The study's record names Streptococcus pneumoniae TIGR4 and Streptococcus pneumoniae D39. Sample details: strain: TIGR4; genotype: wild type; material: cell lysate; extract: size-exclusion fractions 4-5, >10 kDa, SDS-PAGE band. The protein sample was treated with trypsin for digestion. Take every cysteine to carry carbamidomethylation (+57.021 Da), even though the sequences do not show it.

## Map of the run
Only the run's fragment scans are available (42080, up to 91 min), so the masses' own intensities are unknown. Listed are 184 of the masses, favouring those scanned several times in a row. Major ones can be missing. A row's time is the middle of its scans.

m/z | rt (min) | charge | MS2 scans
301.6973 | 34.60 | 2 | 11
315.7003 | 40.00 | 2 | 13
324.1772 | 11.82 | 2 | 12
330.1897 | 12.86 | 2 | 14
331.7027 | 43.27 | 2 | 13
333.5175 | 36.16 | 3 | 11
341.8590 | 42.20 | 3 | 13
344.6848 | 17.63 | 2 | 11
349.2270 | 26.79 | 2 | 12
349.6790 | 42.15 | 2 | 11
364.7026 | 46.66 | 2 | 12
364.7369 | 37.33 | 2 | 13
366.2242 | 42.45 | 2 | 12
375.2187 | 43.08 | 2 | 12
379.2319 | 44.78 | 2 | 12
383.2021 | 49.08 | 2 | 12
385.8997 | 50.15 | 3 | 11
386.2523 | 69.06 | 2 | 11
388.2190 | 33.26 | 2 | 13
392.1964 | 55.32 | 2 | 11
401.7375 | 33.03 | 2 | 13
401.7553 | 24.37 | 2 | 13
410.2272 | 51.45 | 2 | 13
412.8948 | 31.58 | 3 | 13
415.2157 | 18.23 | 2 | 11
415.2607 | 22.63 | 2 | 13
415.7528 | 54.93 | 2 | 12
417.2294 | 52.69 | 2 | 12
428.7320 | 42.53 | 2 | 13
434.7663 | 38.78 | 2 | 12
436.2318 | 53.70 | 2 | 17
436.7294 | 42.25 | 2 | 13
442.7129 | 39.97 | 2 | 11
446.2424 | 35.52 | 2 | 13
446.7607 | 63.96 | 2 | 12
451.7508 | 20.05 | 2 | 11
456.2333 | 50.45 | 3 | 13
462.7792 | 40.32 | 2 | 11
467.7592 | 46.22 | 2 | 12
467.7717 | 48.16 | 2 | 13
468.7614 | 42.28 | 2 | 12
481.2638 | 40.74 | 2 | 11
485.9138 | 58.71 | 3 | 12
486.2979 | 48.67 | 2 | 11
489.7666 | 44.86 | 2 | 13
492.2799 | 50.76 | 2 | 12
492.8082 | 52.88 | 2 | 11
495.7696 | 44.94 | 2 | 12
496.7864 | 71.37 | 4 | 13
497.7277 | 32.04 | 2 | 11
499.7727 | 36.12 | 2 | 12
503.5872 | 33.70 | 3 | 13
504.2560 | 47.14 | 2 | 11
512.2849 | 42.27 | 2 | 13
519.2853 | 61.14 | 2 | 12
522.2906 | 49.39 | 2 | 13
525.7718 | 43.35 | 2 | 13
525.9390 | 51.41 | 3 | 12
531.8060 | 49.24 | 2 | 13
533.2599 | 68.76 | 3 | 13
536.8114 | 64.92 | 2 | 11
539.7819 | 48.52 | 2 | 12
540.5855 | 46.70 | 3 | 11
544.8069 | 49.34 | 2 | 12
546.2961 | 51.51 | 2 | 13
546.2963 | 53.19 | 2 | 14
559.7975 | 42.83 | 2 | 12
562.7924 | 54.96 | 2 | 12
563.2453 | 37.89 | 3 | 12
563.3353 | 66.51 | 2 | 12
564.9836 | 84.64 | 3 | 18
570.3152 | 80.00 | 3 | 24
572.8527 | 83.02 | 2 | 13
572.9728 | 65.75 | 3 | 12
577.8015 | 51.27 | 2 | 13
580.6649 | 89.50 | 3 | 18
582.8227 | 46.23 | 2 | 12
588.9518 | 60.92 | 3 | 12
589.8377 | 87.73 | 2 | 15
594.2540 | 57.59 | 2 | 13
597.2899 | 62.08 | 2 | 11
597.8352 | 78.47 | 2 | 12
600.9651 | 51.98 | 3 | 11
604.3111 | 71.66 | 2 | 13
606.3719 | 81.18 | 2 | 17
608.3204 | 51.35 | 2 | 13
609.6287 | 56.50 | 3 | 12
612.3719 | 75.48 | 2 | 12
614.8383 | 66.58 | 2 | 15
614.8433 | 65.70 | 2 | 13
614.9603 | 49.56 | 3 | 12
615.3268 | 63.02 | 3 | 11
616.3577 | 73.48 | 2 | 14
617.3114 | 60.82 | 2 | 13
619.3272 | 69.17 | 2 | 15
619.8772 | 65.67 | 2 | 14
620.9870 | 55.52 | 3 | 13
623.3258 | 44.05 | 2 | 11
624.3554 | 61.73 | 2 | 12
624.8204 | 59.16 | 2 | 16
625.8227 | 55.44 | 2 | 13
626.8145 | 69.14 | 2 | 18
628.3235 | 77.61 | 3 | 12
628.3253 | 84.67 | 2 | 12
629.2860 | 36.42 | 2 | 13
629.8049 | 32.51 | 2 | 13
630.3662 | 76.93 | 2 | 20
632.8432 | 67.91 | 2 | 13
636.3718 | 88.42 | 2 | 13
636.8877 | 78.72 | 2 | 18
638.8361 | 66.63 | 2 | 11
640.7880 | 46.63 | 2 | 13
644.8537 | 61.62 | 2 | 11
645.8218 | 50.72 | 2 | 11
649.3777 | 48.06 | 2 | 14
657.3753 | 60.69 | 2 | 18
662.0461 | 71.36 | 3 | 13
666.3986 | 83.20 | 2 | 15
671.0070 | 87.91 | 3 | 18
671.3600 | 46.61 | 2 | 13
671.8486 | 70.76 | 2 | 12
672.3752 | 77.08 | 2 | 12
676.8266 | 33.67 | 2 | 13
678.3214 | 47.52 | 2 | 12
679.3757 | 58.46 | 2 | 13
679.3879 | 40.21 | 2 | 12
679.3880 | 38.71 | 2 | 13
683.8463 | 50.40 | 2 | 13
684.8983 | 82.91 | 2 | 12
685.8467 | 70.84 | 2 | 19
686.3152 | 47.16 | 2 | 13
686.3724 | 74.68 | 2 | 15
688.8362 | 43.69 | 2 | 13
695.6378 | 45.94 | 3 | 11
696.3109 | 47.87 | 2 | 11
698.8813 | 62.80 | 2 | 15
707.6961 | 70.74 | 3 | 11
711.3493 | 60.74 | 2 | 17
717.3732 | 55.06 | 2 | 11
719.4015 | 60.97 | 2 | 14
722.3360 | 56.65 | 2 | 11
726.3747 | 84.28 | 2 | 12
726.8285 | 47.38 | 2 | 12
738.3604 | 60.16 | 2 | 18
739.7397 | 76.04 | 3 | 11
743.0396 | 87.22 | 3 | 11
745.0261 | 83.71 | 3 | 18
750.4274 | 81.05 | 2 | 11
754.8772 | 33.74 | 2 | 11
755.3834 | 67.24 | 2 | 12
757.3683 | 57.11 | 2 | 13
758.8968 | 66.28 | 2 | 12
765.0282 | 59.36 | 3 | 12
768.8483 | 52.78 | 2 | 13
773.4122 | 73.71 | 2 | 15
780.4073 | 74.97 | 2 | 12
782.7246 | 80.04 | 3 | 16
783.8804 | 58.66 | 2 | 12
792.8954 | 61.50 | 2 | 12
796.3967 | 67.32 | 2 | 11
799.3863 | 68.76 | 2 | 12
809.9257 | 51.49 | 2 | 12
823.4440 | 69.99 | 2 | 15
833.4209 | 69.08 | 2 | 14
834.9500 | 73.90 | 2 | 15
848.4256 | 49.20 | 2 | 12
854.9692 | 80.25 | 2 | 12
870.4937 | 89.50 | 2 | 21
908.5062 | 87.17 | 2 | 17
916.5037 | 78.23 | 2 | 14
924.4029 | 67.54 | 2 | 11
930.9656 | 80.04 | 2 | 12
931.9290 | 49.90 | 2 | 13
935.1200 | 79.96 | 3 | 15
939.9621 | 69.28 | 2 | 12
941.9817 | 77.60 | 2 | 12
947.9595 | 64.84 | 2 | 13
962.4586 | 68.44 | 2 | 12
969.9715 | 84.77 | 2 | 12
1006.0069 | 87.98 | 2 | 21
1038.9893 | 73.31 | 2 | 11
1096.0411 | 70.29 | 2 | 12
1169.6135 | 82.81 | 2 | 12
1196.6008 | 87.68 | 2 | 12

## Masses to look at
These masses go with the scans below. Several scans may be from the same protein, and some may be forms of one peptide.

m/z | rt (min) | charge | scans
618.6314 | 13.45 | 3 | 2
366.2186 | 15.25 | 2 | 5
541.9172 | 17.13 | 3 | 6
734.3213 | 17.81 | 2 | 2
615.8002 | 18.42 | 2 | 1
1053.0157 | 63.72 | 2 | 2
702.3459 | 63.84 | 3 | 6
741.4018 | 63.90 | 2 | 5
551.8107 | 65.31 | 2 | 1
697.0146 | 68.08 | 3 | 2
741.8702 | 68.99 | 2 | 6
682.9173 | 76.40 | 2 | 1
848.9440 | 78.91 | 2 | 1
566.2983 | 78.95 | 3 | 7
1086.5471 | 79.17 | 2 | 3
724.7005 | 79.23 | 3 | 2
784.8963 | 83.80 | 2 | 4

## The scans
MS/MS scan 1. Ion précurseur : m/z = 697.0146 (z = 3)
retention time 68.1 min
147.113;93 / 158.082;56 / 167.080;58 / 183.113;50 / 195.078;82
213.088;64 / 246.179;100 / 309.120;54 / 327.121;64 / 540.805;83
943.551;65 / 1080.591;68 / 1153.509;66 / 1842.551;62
Sequence: ETNQYMEIHDQELVIVK
Confidence: high
Source protein: Glutamine--fructose-6-phosphate aminotransferase [isomerizing] (glmS, Q97SQ9)
Identified fragments:
147.113 → y1
213.088 → b2-H2O
246.179 → y2
540.805 → y9²⁺
943.551 → y8
1080.591 → y9

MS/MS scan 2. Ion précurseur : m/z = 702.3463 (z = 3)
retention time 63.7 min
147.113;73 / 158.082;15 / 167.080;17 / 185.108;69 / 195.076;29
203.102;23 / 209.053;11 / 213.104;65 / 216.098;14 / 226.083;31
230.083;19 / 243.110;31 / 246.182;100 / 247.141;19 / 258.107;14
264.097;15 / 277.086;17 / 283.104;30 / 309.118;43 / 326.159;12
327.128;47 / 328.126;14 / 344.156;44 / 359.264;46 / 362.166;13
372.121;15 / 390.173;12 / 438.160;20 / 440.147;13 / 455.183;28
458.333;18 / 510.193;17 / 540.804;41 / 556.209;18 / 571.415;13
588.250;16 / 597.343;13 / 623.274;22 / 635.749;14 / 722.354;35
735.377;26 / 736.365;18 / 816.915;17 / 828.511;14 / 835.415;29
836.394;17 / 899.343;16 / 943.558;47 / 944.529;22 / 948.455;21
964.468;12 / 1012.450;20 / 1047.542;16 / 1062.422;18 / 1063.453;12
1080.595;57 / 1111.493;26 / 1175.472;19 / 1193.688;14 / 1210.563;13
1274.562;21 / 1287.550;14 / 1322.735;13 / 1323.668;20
Relative to scan 1, the neutral mass is about 16.00 Da heavier. Recurring here: scan 1's y1, y2, y8, y9 and y9²⁺.
Sequence: ETNQYM[Oxidation]EIHDQELVIVK
Confidence: very high
Source protein: Glutamine--fructose-6-phosphate aminotransferase [isomerizing] (glmS, Q97SQ9)
Identified fragments:
147.113 → y1
203.102 → a2
246.182 → y2
327.128 → b3-H2O
344.156 → internal TNQ
359.264 → y3
440.147 → internal YM[Oxidation]E
455.183 → b4-H2O
458.333 → y4
510.193 → internal HDQE
540.804 → y9²⁺
571.415 → y5
597.343 → y10²⁺
735.377 → y12²⁺
816.915 → y13²⁺
828.511 → y7
943.558 → y8
1080.595 → y9
1193.688 → y10
1322.735 → y11

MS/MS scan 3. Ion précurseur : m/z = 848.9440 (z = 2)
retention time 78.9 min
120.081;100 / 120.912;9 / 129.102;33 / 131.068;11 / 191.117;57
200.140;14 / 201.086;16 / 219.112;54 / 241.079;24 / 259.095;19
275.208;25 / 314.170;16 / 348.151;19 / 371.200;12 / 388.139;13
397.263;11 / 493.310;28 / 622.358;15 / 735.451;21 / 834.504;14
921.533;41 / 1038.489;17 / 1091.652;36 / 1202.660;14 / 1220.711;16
Sequence: FAEEEGLSVLEAFKK
Confidence: very high
Source protein: Glutamine--fructose-6-phosphate aminotransferase [isomerizing] (glmS, Q97SQ9)
Identified fragments:
120.081 → F immonium
129.102 → y1-H2O
191.117 → a2
201.086 → internal AE
219.112 → b2
275.208 → y2
314.170 → internal LEA
348.151 → b3
493.310 → y4
622.358 → y5
735.451 → y6
834.504 → y7
921.533 → y8
1091.652 → y10
1202.660 → y11-H2O
1220.711 → y11

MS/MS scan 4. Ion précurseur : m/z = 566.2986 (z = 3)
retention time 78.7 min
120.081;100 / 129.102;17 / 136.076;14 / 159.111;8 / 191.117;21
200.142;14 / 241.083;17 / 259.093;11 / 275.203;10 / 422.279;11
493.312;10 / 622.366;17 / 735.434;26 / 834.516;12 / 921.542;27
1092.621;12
Same neutral mass as scan 3, in a different charge state and at about the same time. Shared peaks include that scan's y2, y4, y5, y6, y7 and y8.
Sequence: FAEEEGLSVLEAFKK
Confidence: very high
Source protein: Glutamine--fructose-6-phosphate aminotransferase [isomerizing] (glmS, Q97SQ9)
Identified fragments:
120.081 → F immonium
129.102 → y1-H2O
191.117 → a2
241.083 → internal EE-H2O
259.093 → internal EE
275.203 → y2
422.279 → y3
493.312 → y4
622.366 → y5
735.434 → y6
834.516 → y7
921.542 → y8

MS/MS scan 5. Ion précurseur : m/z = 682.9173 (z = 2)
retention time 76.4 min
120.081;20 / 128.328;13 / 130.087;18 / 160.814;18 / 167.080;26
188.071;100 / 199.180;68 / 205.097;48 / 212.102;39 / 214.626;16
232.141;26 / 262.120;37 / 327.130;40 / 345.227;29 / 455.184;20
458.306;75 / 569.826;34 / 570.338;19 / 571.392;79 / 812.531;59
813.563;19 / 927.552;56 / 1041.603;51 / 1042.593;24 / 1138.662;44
Sequence: LLPNDQLILLGR
Confidence: very high
Source protein: Oxidoreductase, short chain dehydrogenase/reductase family protein (SPD_0587, A0A0H2ZMR8)
Identified fragments:
199.180 → a2
212.102 → internal PN
232.141 → y2
327.130 → internal PND
345.227 → y3
455.184 → internal PNDQ
458.306 → y4
569.826 → y10²⁺
571.392 → y5
812.531 → y7
927.552 → y8
1041.603 → y9
1138.662 → y10

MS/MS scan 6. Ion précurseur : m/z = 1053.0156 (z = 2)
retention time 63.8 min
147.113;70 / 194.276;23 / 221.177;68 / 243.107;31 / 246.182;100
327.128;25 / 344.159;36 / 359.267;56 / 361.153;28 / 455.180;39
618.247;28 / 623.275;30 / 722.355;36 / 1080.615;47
Same neutral mass as scan 2, in a different charge state and at about the same time. Recurring here: that scan's y1, y2, y3 and y9.
Sequence: ETNQYM[Oxidation]EIHDQELVIVK
Confidence: high
Source protein: Glutamine--fructose-6-phosphate aminotransferase [isomerizing] (glmS, Q97SQ9)
Identified fragments:
147.113 → y1
243.107 → internal NQ
246.182 → y2
327.128 → b3-H2O
344.159 → internal TNQ
359.267 → y3
455.180 → b4-H2O
618.247 → b5-H2O
1080.615 → y9

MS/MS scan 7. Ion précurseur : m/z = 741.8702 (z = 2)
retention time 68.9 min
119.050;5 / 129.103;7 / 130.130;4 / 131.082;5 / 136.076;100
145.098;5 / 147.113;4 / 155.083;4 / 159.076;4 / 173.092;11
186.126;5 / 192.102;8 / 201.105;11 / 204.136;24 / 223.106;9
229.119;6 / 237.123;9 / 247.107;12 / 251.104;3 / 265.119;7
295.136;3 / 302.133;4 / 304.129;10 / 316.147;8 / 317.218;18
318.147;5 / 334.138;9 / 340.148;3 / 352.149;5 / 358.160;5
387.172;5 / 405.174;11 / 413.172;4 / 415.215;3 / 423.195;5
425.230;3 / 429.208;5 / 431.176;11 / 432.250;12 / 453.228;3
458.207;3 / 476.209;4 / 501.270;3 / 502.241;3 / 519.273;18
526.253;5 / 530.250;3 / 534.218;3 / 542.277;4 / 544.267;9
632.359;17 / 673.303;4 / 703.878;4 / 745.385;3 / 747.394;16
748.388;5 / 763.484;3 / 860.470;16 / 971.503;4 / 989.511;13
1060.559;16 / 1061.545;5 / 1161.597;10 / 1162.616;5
Sequence: ASYTAELDLSDIGK
Confidence: very high
Source protein: Glutamine--fructose-6-phosphate aminotransferase [isomerizing] (glmS, Q97SQ9)
Identified fragments:
129.103 → y1-H2O
131.082 → a2
136.076 → Y immonium
145.098 → internal TA-CO
147.113 → y1
155.083 → internal TA-H2O
159.076 → b2
173.092 → internal TA
204.136 → y2
223.106 → internal SY-CO
229.119 → internal LD
237.123 → internal YT-CO
247.107 → internal YT-H2O
251.104 → internal SY
265.119 → internal YT
302.133 → internal TAE
304.129 → b3-H2O
317.218 → y3
334.138 → internal SYT-H2O
340.148 → internal ELD-H2O
352.149 → internal SYT
358.160 → internal ELD
405.174 → b4-H2O
415.215 → y4-NH3
423.195 → b4
431.176 → internal DLSD
432.250 → y4
476.209 → b5-H2O
501.270 → y5-H2O
502.241 → y5-NH3
519.273 → y5
632.359 → y6
747.394 → y7
860.470 → y8
971.503 → y9-H2O
989.511 → y9
1060.559 → y10
1161.597 → y11

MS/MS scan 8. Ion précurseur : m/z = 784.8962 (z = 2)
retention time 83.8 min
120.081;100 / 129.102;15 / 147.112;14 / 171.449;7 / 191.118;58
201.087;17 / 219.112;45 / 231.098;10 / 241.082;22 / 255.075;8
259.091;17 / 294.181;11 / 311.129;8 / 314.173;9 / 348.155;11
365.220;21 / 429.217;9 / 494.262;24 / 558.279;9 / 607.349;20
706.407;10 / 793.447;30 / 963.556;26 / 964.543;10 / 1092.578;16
Relative to scan 3, the neutral mass is about 128.10 Da lighter. The peaks in common include scan 3's b2 and b3. Shifted by that mass: that scan's y2 to 147.112 (y1 here), y4 to 365.220 (y3 here), y5 to 494.262 (y4 here), y6 to 607.349 (y5 here), y7 to 706.407 (y6 here).
Sequence: FAEEEGLSVLEAFK
Confidence: very high
Source protein: Glutamine--fructose-6-phosphate aminotransferase [isomerizing] (glmS, Q97SQ9)
Identified fragments:
120.081 → F immonium
129.102 → y1-H2O
147.112 → y1
191.118 → a2
201.087 → internal AE
219.112 → b2
231.098 → internal EE-CO
241.082 → internal EE-H2O
259.091 → internal EE
294.181 → y2
314.173 → internal LEA
348.155 → b3
365.220 → y3
494.262 → y4
607.349 → y5
706.407 → y6
793.447 → y7
963.556 → y9
1092.578 → y10

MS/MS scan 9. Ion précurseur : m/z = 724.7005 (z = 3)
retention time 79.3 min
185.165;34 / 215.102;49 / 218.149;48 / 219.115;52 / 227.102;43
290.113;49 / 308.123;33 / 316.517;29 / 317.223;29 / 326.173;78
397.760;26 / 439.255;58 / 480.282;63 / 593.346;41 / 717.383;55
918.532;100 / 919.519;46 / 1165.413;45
Sequence: GSYAFALVDSQDPEVIYVAK
Confidence: high
Source protein: Glutamine--fructose-6-phosphate aminotransferase [isomerizing] (glmS, Q97SQ9)
Identified fragments:
218.149 → y2
290.113 → b3-H2O
308.123 → b3
317.223 → y3
326.173 → internal PEV
439.255 → internal PEVI
480.282 → y4
918.532 → y8

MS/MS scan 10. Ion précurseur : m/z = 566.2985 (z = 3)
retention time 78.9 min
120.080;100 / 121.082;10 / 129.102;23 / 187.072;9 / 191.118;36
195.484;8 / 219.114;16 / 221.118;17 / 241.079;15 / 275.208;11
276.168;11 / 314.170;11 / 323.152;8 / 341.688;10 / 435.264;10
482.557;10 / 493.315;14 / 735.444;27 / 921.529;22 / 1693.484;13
The same neutral mass as scan 3, at another charge and at about the same time. The peaks in common include scan 3's b2, y2, y4 and y6.
Sequence: FAEEEGLSVLEAFKK
Confidence: high
Source protein: Glutamine--fructose-6-phosphate aminotransferase [isomerizing] (glmS, Q97SQ9)
Identified fragments:
120.080 → F immonium
121.082 → F immonium 13C
129.102 → y1-H2O
187.072 → internal EG
191.118 → a2
219.114 → b2
275.208 → y2
314.170 → internal LEA
493.315 → y4
735.444 → y6

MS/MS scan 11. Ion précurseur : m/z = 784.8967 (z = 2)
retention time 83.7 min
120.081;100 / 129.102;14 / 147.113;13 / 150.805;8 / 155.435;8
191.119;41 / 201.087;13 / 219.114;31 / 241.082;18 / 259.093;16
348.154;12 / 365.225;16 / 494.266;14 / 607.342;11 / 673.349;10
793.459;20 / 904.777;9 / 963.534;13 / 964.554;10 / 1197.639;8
The same precursor as scan 8 and at about the same time. The peaks in common include that scan's b2, b3, y1, y3, y4, y5, y7 and y9.
Sequence: FAEEEGLSVLEAFK
Confidence: very high
Source protein: Glutamine--fructose-6-phosphate aminotransferase [isomerizing] (glmS, Q97SQ9)
Identified fragments:
120.081 → F immonium
129.102 → y1-H2O
147.113 → y1
191.119 → a2
201.087 → internal AE
219.114 → b2
241.082 → internal EE-H2O
259.093 → internal EE
348.154 → b3
365.225 → y3
494.266 → y4
607.342 → y5
793.459 → y7
963.534 → y9

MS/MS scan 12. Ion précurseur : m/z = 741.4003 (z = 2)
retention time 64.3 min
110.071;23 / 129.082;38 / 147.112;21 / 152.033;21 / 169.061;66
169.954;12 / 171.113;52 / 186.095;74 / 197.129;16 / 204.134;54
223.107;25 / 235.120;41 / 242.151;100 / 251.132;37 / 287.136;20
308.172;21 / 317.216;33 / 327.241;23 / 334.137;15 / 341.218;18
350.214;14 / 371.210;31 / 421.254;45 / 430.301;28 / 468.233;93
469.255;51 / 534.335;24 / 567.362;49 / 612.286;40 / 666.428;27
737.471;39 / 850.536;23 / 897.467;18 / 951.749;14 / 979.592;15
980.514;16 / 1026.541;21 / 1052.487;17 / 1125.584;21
Sequence: GQTDTEIAVHLIGK
Confidence: very high
Source protein: Glutamine--fructose-6-phosphate aminotransferase [isomerizing] (glmS, Q97SQ9)
Identified fragments:
110.071 → H immonium
147.112 → y1
169.061 → b2-NH3
204.134 → y2
287.136 → b3
308.172 → internal AVH
317.216 → y3
421.254 → internal IAVH
430.301 → y4
567.362 → y5
666.428 → y6
737.471 → y7
850.536 → y8
979.592 → y9
1052.487 → b10

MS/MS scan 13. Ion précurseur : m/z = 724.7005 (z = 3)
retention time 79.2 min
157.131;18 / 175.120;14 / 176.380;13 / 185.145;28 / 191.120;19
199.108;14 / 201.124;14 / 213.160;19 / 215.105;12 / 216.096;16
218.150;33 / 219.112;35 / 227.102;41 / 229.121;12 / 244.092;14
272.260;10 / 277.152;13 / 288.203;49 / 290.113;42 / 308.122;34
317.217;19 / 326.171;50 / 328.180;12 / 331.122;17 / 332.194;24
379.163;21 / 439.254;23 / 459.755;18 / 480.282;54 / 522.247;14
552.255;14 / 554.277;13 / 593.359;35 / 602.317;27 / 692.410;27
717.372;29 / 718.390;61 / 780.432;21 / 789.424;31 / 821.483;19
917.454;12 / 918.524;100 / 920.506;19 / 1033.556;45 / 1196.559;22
The same precursor as scan 9 and at about the same time. Recurring here: scan 9's b3, y2, y3, y4 and y8.
Sequence: GSYAFALVDSQDPEVIYVAK
Confidence: high
Source protein: Glutamine--fructose-6-phosphate aminotransferase [isomerizing] (glmS, Q97SQ9)
Identified fragments:
201.124 → y2-NH3
218.150 → y2
290.113 → b3-H2O
308.122 → b3
317.217 → y3
326.171 → internal PEV
331.122 → internal DSQ
332.194 → internal FAL
379.163 → b4
439.254 → internal PEVI
480.282 → y4
593.359 → y5
602.317 → internal PEVIY
821.483 → y7
918.524 → y8
1033.556 → y9

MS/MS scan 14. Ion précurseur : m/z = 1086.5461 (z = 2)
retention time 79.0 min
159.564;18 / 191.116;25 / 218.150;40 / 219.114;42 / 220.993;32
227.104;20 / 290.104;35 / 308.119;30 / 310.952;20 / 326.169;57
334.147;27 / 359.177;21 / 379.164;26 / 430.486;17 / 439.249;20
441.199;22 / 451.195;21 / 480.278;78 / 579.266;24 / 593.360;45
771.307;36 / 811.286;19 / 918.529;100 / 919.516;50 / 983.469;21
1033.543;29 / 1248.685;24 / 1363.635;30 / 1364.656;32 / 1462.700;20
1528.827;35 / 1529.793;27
Same neutral mass as scan 9, in a different charge state and at about the same time. The peaks in common include that scan's b3, y2, y4 and y8.
Sequence: GSYAFALVDSQDPEVIYVAK
Confidence: high
Source protein: Glutamine--fructose-6-phosphate aminotransferase [isomerizing] (glmS, Q97SQ9)
Identified fragments:
218.150 → y2
308.119 → b3
326.169 → internal PEV
379.164 → b4
439.249 → internal PEVI
480.278 → y4
579.266 → b6-H2O
593.360 → y5
918.529 → y8
1033.543 → y9

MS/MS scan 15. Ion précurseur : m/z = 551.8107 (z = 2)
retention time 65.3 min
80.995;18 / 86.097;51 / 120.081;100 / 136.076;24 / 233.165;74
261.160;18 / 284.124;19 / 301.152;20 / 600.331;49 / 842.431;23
Sequence: FLLEPDAVAK
Confidence: low
Source protein: Oxidoreductase, short chain dehydrogenase/reductase family protein (SPD_0587, A0A0H2ZMR8), if the peptide is right
Identified fragments:
86.097 → L/I immonium
120.081 → F immonium
233.165 → a2
261.160 → b2
284.124 → internal PDA
600.331 → b5

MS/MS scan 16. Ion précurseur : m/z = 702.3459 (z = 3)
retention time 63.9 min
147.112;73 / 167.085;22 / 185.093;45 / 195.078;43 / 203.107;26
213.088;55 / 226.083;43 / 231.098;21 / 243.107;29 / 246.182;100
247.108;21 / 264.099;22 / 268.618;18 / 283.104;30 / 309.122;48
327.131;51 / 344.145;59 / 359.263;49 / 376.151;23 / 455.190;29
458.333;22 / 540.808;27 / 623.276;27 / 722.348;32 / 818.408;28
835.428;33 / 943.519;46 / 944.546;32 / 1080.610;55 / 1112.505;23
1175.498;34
Same neutral mass as scan 6, at another charge and at about the same time. Recurring here: that scan's y1, y2, y3 and y9.
Sequence: ETNQYM[Oxidation]EIHDQELVIVK
Confidence: high
Source protein: Glutamine--fructose-6-phosphate aminotransferase [isomerizing] (glmS, Q97SQ9)
Identified fragments:
147.112 → y1
213.088 → b2-H2O
231.098 → b2
243.107 → internal NQ
246.182 → y2
327.131 → b3-H2O
359.263 → y3
455.190 → b4-H2O
458.333 → y4
540.808 → y9²⁺
1080.610 → y9

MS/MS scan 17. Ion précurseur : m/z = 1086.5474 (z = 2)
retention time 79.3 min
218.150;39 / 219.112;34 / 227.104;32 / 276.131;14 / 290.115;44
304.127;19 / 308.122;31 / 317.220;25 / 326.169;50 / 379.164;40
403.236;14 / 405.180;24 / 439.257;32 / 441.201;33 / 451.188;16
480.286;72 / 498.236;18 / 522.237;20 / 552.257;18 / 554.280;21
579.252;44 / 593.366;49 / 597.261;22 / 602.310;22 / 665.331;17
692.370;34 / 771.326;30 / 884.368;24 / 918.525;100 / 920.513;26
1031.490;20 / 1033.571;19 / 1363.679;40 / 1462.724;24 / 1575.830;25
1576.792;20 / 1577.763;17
Same neutral mass as scan 9, in a different charge state and at about the same time. The peaks in common include scan 9's b3, y2, y3, y4 and y8.
Sequence: GSYAFALVDSQDPEVIYVAK
Confidence: very high
Source protein: Glutamine--fructose-6-phosphate aminotransferase [isomerizing] (glmS, Q97SQ9)
Identified fragments:
218.150 → y2
219.112 → internal AF
227.104 → internal PE
290.115 → b3-H2O
308.122 → b3
317.220 → y3
326.169 → internal PEV
379.164 → b4
403.236 → internal AFAL
439.257 → internal PEVI
441.201 → internal DPEV
480.286 → y4
579.252 → b6-H2O
593.366 → y5
597.261 → b6
918.525 → y8
1033.571 → y9
1363.679 → y12
1462.724 → y13
1575.830 → y14

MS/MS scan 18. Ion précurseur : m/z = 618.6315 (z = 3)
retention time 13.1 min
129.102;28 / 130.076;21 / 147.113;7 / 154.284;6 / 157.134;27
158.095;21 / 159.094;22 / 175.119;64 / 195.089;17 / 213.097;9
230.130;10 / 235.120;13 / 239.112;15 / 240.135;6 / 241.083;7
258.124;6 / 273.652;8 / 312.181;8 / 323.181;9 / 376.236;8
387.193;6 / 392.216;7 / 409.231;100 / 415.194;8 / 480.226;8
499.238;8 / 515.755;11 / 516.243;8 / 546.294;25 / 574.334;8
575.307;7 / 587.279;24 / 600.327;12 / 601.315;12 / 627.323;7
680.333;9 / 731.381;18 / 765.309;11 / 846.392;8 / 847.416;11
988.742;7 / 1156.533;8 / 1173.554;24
Sequence: WATHGKPTEDNAHPHR
Confidence: very high
Source protein: Glutamine--fructose-6-phosphate aminotransferase [isomerizing] (glmS, Q97SQ9)
Identified fragments:
158.095 → y1-NH3
159.094 → W immonium
175.119 → y1
195.089 → internal HG
230.130 → a2
235.120 → internal HP
258.124 → b2
273.652 → y4²⁺
312.181 → y2
409.231 → y3
415.194 → y7-NH3²⁺
546.294 → y4
587.279 → y10²⁺
731.381 → y6
846.392 → y7
1156.533 → y10-NH3
1173.554 → y10

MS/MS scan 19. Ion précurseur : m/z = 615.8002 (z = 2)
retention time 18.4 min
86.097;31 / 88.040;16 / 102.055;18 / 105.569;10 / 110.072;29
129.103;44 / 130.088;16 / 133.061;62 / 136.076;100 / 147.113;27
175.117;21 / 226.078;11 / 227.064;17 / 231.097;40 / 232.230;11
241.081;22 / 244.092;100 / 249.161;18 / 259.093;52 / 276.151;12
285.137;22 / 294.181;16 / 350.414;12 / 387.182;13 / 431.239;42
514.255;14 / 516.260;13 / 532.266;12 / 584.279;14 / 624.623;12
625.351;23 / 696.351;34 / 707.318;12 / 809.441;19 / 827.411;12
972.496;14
Sequence: EEYLAGHHFK
Confidence: very high
Source protein: Glutamine--fructose-6-phosphate aminotransferase [isomerizing] (glmS, Q97SQ9)
Identified fragments:
86.097 → L/I immonium
102.055 → a1
110.072 → H immonium
129.103 → y1-H2O
130.088 → y1-NH3
136.076 → Y immonium
147.113 → y1
231.097 → a2
241.081 → b2-H2O
259.093 → b2
285.137 → internal HF
294.181 → y2
431.239 → y3
696.351 → y6
809.441 → y7
972.496 → y8

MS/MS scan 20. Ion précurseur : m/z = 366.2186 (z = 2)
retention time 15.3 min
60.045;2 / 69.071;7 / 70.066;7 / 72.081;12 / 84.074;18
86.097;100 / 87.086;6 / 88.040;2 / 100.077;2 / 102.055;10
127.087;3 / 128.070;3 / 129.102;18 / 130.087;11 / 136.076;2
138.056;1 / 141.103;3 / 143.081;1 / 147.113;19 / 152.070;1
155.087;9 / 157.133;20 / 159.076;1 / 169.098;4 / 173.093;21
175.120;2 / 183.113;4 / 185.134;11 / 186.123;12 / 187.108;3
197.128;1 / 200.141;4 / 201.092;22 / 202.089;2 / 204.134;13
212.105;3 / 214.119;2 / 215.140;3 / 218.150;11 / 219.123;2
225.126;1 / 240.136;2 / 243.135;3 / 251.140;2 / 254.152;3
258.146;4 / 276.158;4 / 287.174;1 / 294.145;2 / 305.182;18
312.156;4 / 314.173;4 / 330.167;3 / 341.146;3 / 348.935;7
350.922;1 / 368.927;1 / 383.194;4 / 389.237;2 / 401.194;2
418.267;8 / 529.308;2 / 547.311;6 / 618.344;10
Sequence: IAELSAK
Confidence: very high
Source protein: Glutamine--fructose-6-phosphate aminotransferase [isomerizing] (glmS, Q97SQ9)
Identified fragments:
60.045 → S immonium
86.097 → L/I immonium
102.055 → E immonium
129.102 → y1-H2O
130.087 → y1-NH3
147.113 → y1
157.133 → a2
159.076 → internal SA
200.141 → y2-H2O
215.140 → internal EL-CO
218.150 → y2
225.126 → internal EL-H2O
243.135 → internal EL
287.174 → y3-H2O
305.182 → y3
312.156 → internal ELS-H2O
314.173 → b3
330.167 → internal ELS
418.267 → y4
547.311 → y5
618.344 → y6

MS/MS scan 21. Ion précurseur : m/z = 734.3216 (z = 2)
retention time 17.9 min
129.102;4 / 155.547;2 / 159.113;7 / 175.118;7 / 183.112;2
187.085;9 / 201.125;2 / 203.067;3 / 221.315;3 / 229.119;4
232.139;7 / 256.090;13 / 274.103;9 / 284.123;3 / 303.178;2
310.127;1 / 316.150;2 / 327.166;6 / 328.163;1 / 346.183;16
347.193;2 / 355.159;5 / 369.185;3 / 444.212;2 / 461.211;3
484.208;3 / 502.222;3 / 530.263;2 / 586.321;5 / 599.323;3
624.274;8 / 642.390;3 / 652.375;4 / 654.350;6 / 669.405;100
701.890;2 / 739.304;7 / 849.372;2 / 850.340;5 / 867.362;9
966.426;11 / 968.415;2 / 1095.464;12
Sequence: ADSVEVQDYDGNR
Confidence: very high
Source protein: Glutamine--fructose-6-phosphate aminotransferase [isomerizing] (glmS, Q97SQ9)
Identified fragments:
175.118 → y1
256.090 → b3-H2O
274.103 → b3
316.150 → internal SVE
346.183 → y3
355.159 → b4-H2O
461.211 → y4
484.208 → b5-H2O
502.222 → b5
624.274 → y5
739.304 → y6
850.340 → y7-NH3
867.362 → y7
966.426 → y8
1095.464 → y9

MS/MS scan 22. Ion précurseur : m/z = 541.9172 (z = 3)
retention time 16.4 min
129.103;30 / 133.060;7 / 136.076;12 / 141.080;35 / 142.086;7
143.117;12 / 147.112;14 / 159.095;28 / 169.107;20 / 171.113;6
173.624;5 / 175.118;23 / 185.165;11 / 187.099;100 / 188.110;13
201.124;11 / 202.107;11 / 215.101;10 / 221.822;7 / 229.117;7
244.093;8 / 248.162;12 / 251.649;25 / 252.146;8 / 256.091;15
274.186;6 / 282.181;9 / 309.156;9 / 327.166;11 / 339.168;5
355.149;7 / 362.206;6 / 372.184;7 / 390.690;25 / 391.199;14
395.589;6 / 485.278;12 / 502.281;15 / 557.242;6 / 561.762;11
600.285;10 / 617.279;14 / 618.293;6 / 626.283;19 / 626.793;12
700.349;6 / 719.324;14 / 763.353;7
Sequence: ADSVEVQDYDGNRR
Confidence: high
Source protein: Glutamine--fructose-6-phosphate aminotransferase [isomerizing] (glmS, Q97SQ9)
Identified fragments:
136.076 → Y immonium
175.118 → y1
251.649 → y4²⁺
256.091 → b3-H2O
309.156 → y5²⁺
390.690 → y6²⁺
502.281 → y4
561.762 → y9²⁺
600.285 → y5-NH3
617.279 → y10-H2O²⁺
626.283 → y10²⁺
719.324 → y12²⁺
763.353 → y6-NH3

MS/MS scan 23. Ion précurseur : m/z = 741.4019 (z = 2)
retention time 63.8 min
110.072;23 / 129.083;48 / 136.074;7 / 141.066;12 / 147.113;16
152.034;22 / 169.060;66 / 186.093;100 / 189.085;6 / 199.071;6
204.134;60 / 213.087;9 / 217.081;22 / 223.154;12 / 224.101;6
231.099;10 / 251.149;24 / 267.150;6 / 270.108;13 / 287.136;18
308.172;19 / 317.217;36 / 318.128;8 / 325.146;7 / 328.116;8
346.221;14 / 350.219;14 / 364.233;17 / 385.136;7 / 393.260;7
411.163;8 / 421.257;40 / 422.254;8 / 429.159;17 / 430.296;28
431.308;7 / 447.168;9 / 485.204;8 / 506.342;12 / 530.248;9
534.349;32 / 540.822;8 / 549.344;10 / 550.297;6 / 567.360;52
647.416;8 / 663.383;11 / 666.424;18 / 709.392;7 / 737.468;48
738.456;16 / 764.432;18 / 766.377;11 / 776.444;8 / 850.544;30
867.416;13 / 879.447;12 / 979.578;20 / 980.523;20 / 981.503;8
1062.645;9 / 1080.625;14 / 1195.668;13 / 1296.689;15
The same precursor as scan 12. Recurring here: that scan's y2, y3, y4, y5, y6, y7, y8 and y9.
Sequence: GQTDTEIAVHLIGK
Confidence: very high
Source protein: Glutamine--fructose-6-phosphate aminotransferase [isomerizing] (glmS, Q97SQ9)
Identified fragments:
110.072 → H immonium
147.113 → y1
169.060 → b2-NH3
189.085 → internal TD-CO
199.071 → internal TD-H2O
204.134 → y2
217.081 → internal TD
223.154 → internal HL-CO
251.149 → internal HL
270.108 → b3-NH3
287.136 → b3
308.172 → internal AVH
317.217 → y3
318.128 → internal TDT
350.219 → internal VHL
364.233 → internal HLI
385.136 → b4-NH3
421.257 → internal IAVH
430.296 → y4
447.168 → internal TDTE
485.204 → b5-H2O
540.822 → y10²⁺
567.360 → y5
666.424 → y6
737.468 → y7
850.544 → y8
979.578 → y9
1062.645 → y10-H2O
1080.625 → y10
1195.668 → y11

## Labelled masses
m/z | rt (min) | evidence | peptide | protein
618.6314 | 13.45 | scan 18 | WATHGKPTEDNAHPHR | glmS
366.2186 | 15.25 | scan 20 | IAELSAK | glmS
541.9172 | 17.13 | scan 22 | ADSVEVQDYDGNRR | glmS
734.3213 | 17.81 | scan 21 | ADSVEVQDYDGNR | glmS
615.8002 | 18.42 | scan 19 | EEYLAGHHFK | glmS
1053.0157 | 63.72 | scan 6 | ETNQYM[Oxidation]EIHDQELVIVK | glmS
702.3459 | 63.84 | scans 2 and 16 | ETNQYM[Oxidation]EIHDQELVIVK | glmS
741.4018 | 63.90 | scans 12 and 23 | GQTDTEIAVHLIGK | glmS
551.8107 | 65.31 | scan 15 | FLLEPDAVAK (uncertain) | Oxidoreductase, short chain dehydrogenase/reductase family protein (A0A0H2ZMR8), if the peptide is right
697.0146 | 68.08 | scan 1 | ETNQYMEIHDQELVIVK | glmS
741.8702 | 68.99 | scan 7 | ASYTAELDLSDIGK | glmS
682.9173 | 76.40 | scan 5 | LLPNDQLILLGR | Oxidoreductase, short chain dehydrogenase/reductase family protein (A0A0H2ZMR8)
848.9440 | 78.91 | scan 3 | FAEEEGLSVLEAFKK | glmS
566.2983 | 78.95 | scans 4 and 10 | FAEEEGLSVLEAFKK | glmS
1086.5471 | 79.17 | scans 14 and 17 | GSYAFALVDSQDPEVIYVAK | glmS
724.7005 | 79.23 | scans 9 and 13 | GSYAFALVDSQDPEVIYVAK | glmS
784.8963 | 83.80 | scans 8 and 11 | FAEEEGLSVLEAFK | glmS

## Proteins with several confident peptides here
- Scans 1, 2, 3, 4, 6, 7, 8, 9, 10, 11, 12, 13, 14, 16, 17, 18, 19, 20, 21, 22 and 23: 11 peptides of Glutamine--fructose-6-phosphate aminotransferase [isomerizing] (glmS, Q97SQ9). These scans cover residues 51-57, 72-87, 109-147, 154-173, 199-229 and 232-245 of its 602 residues.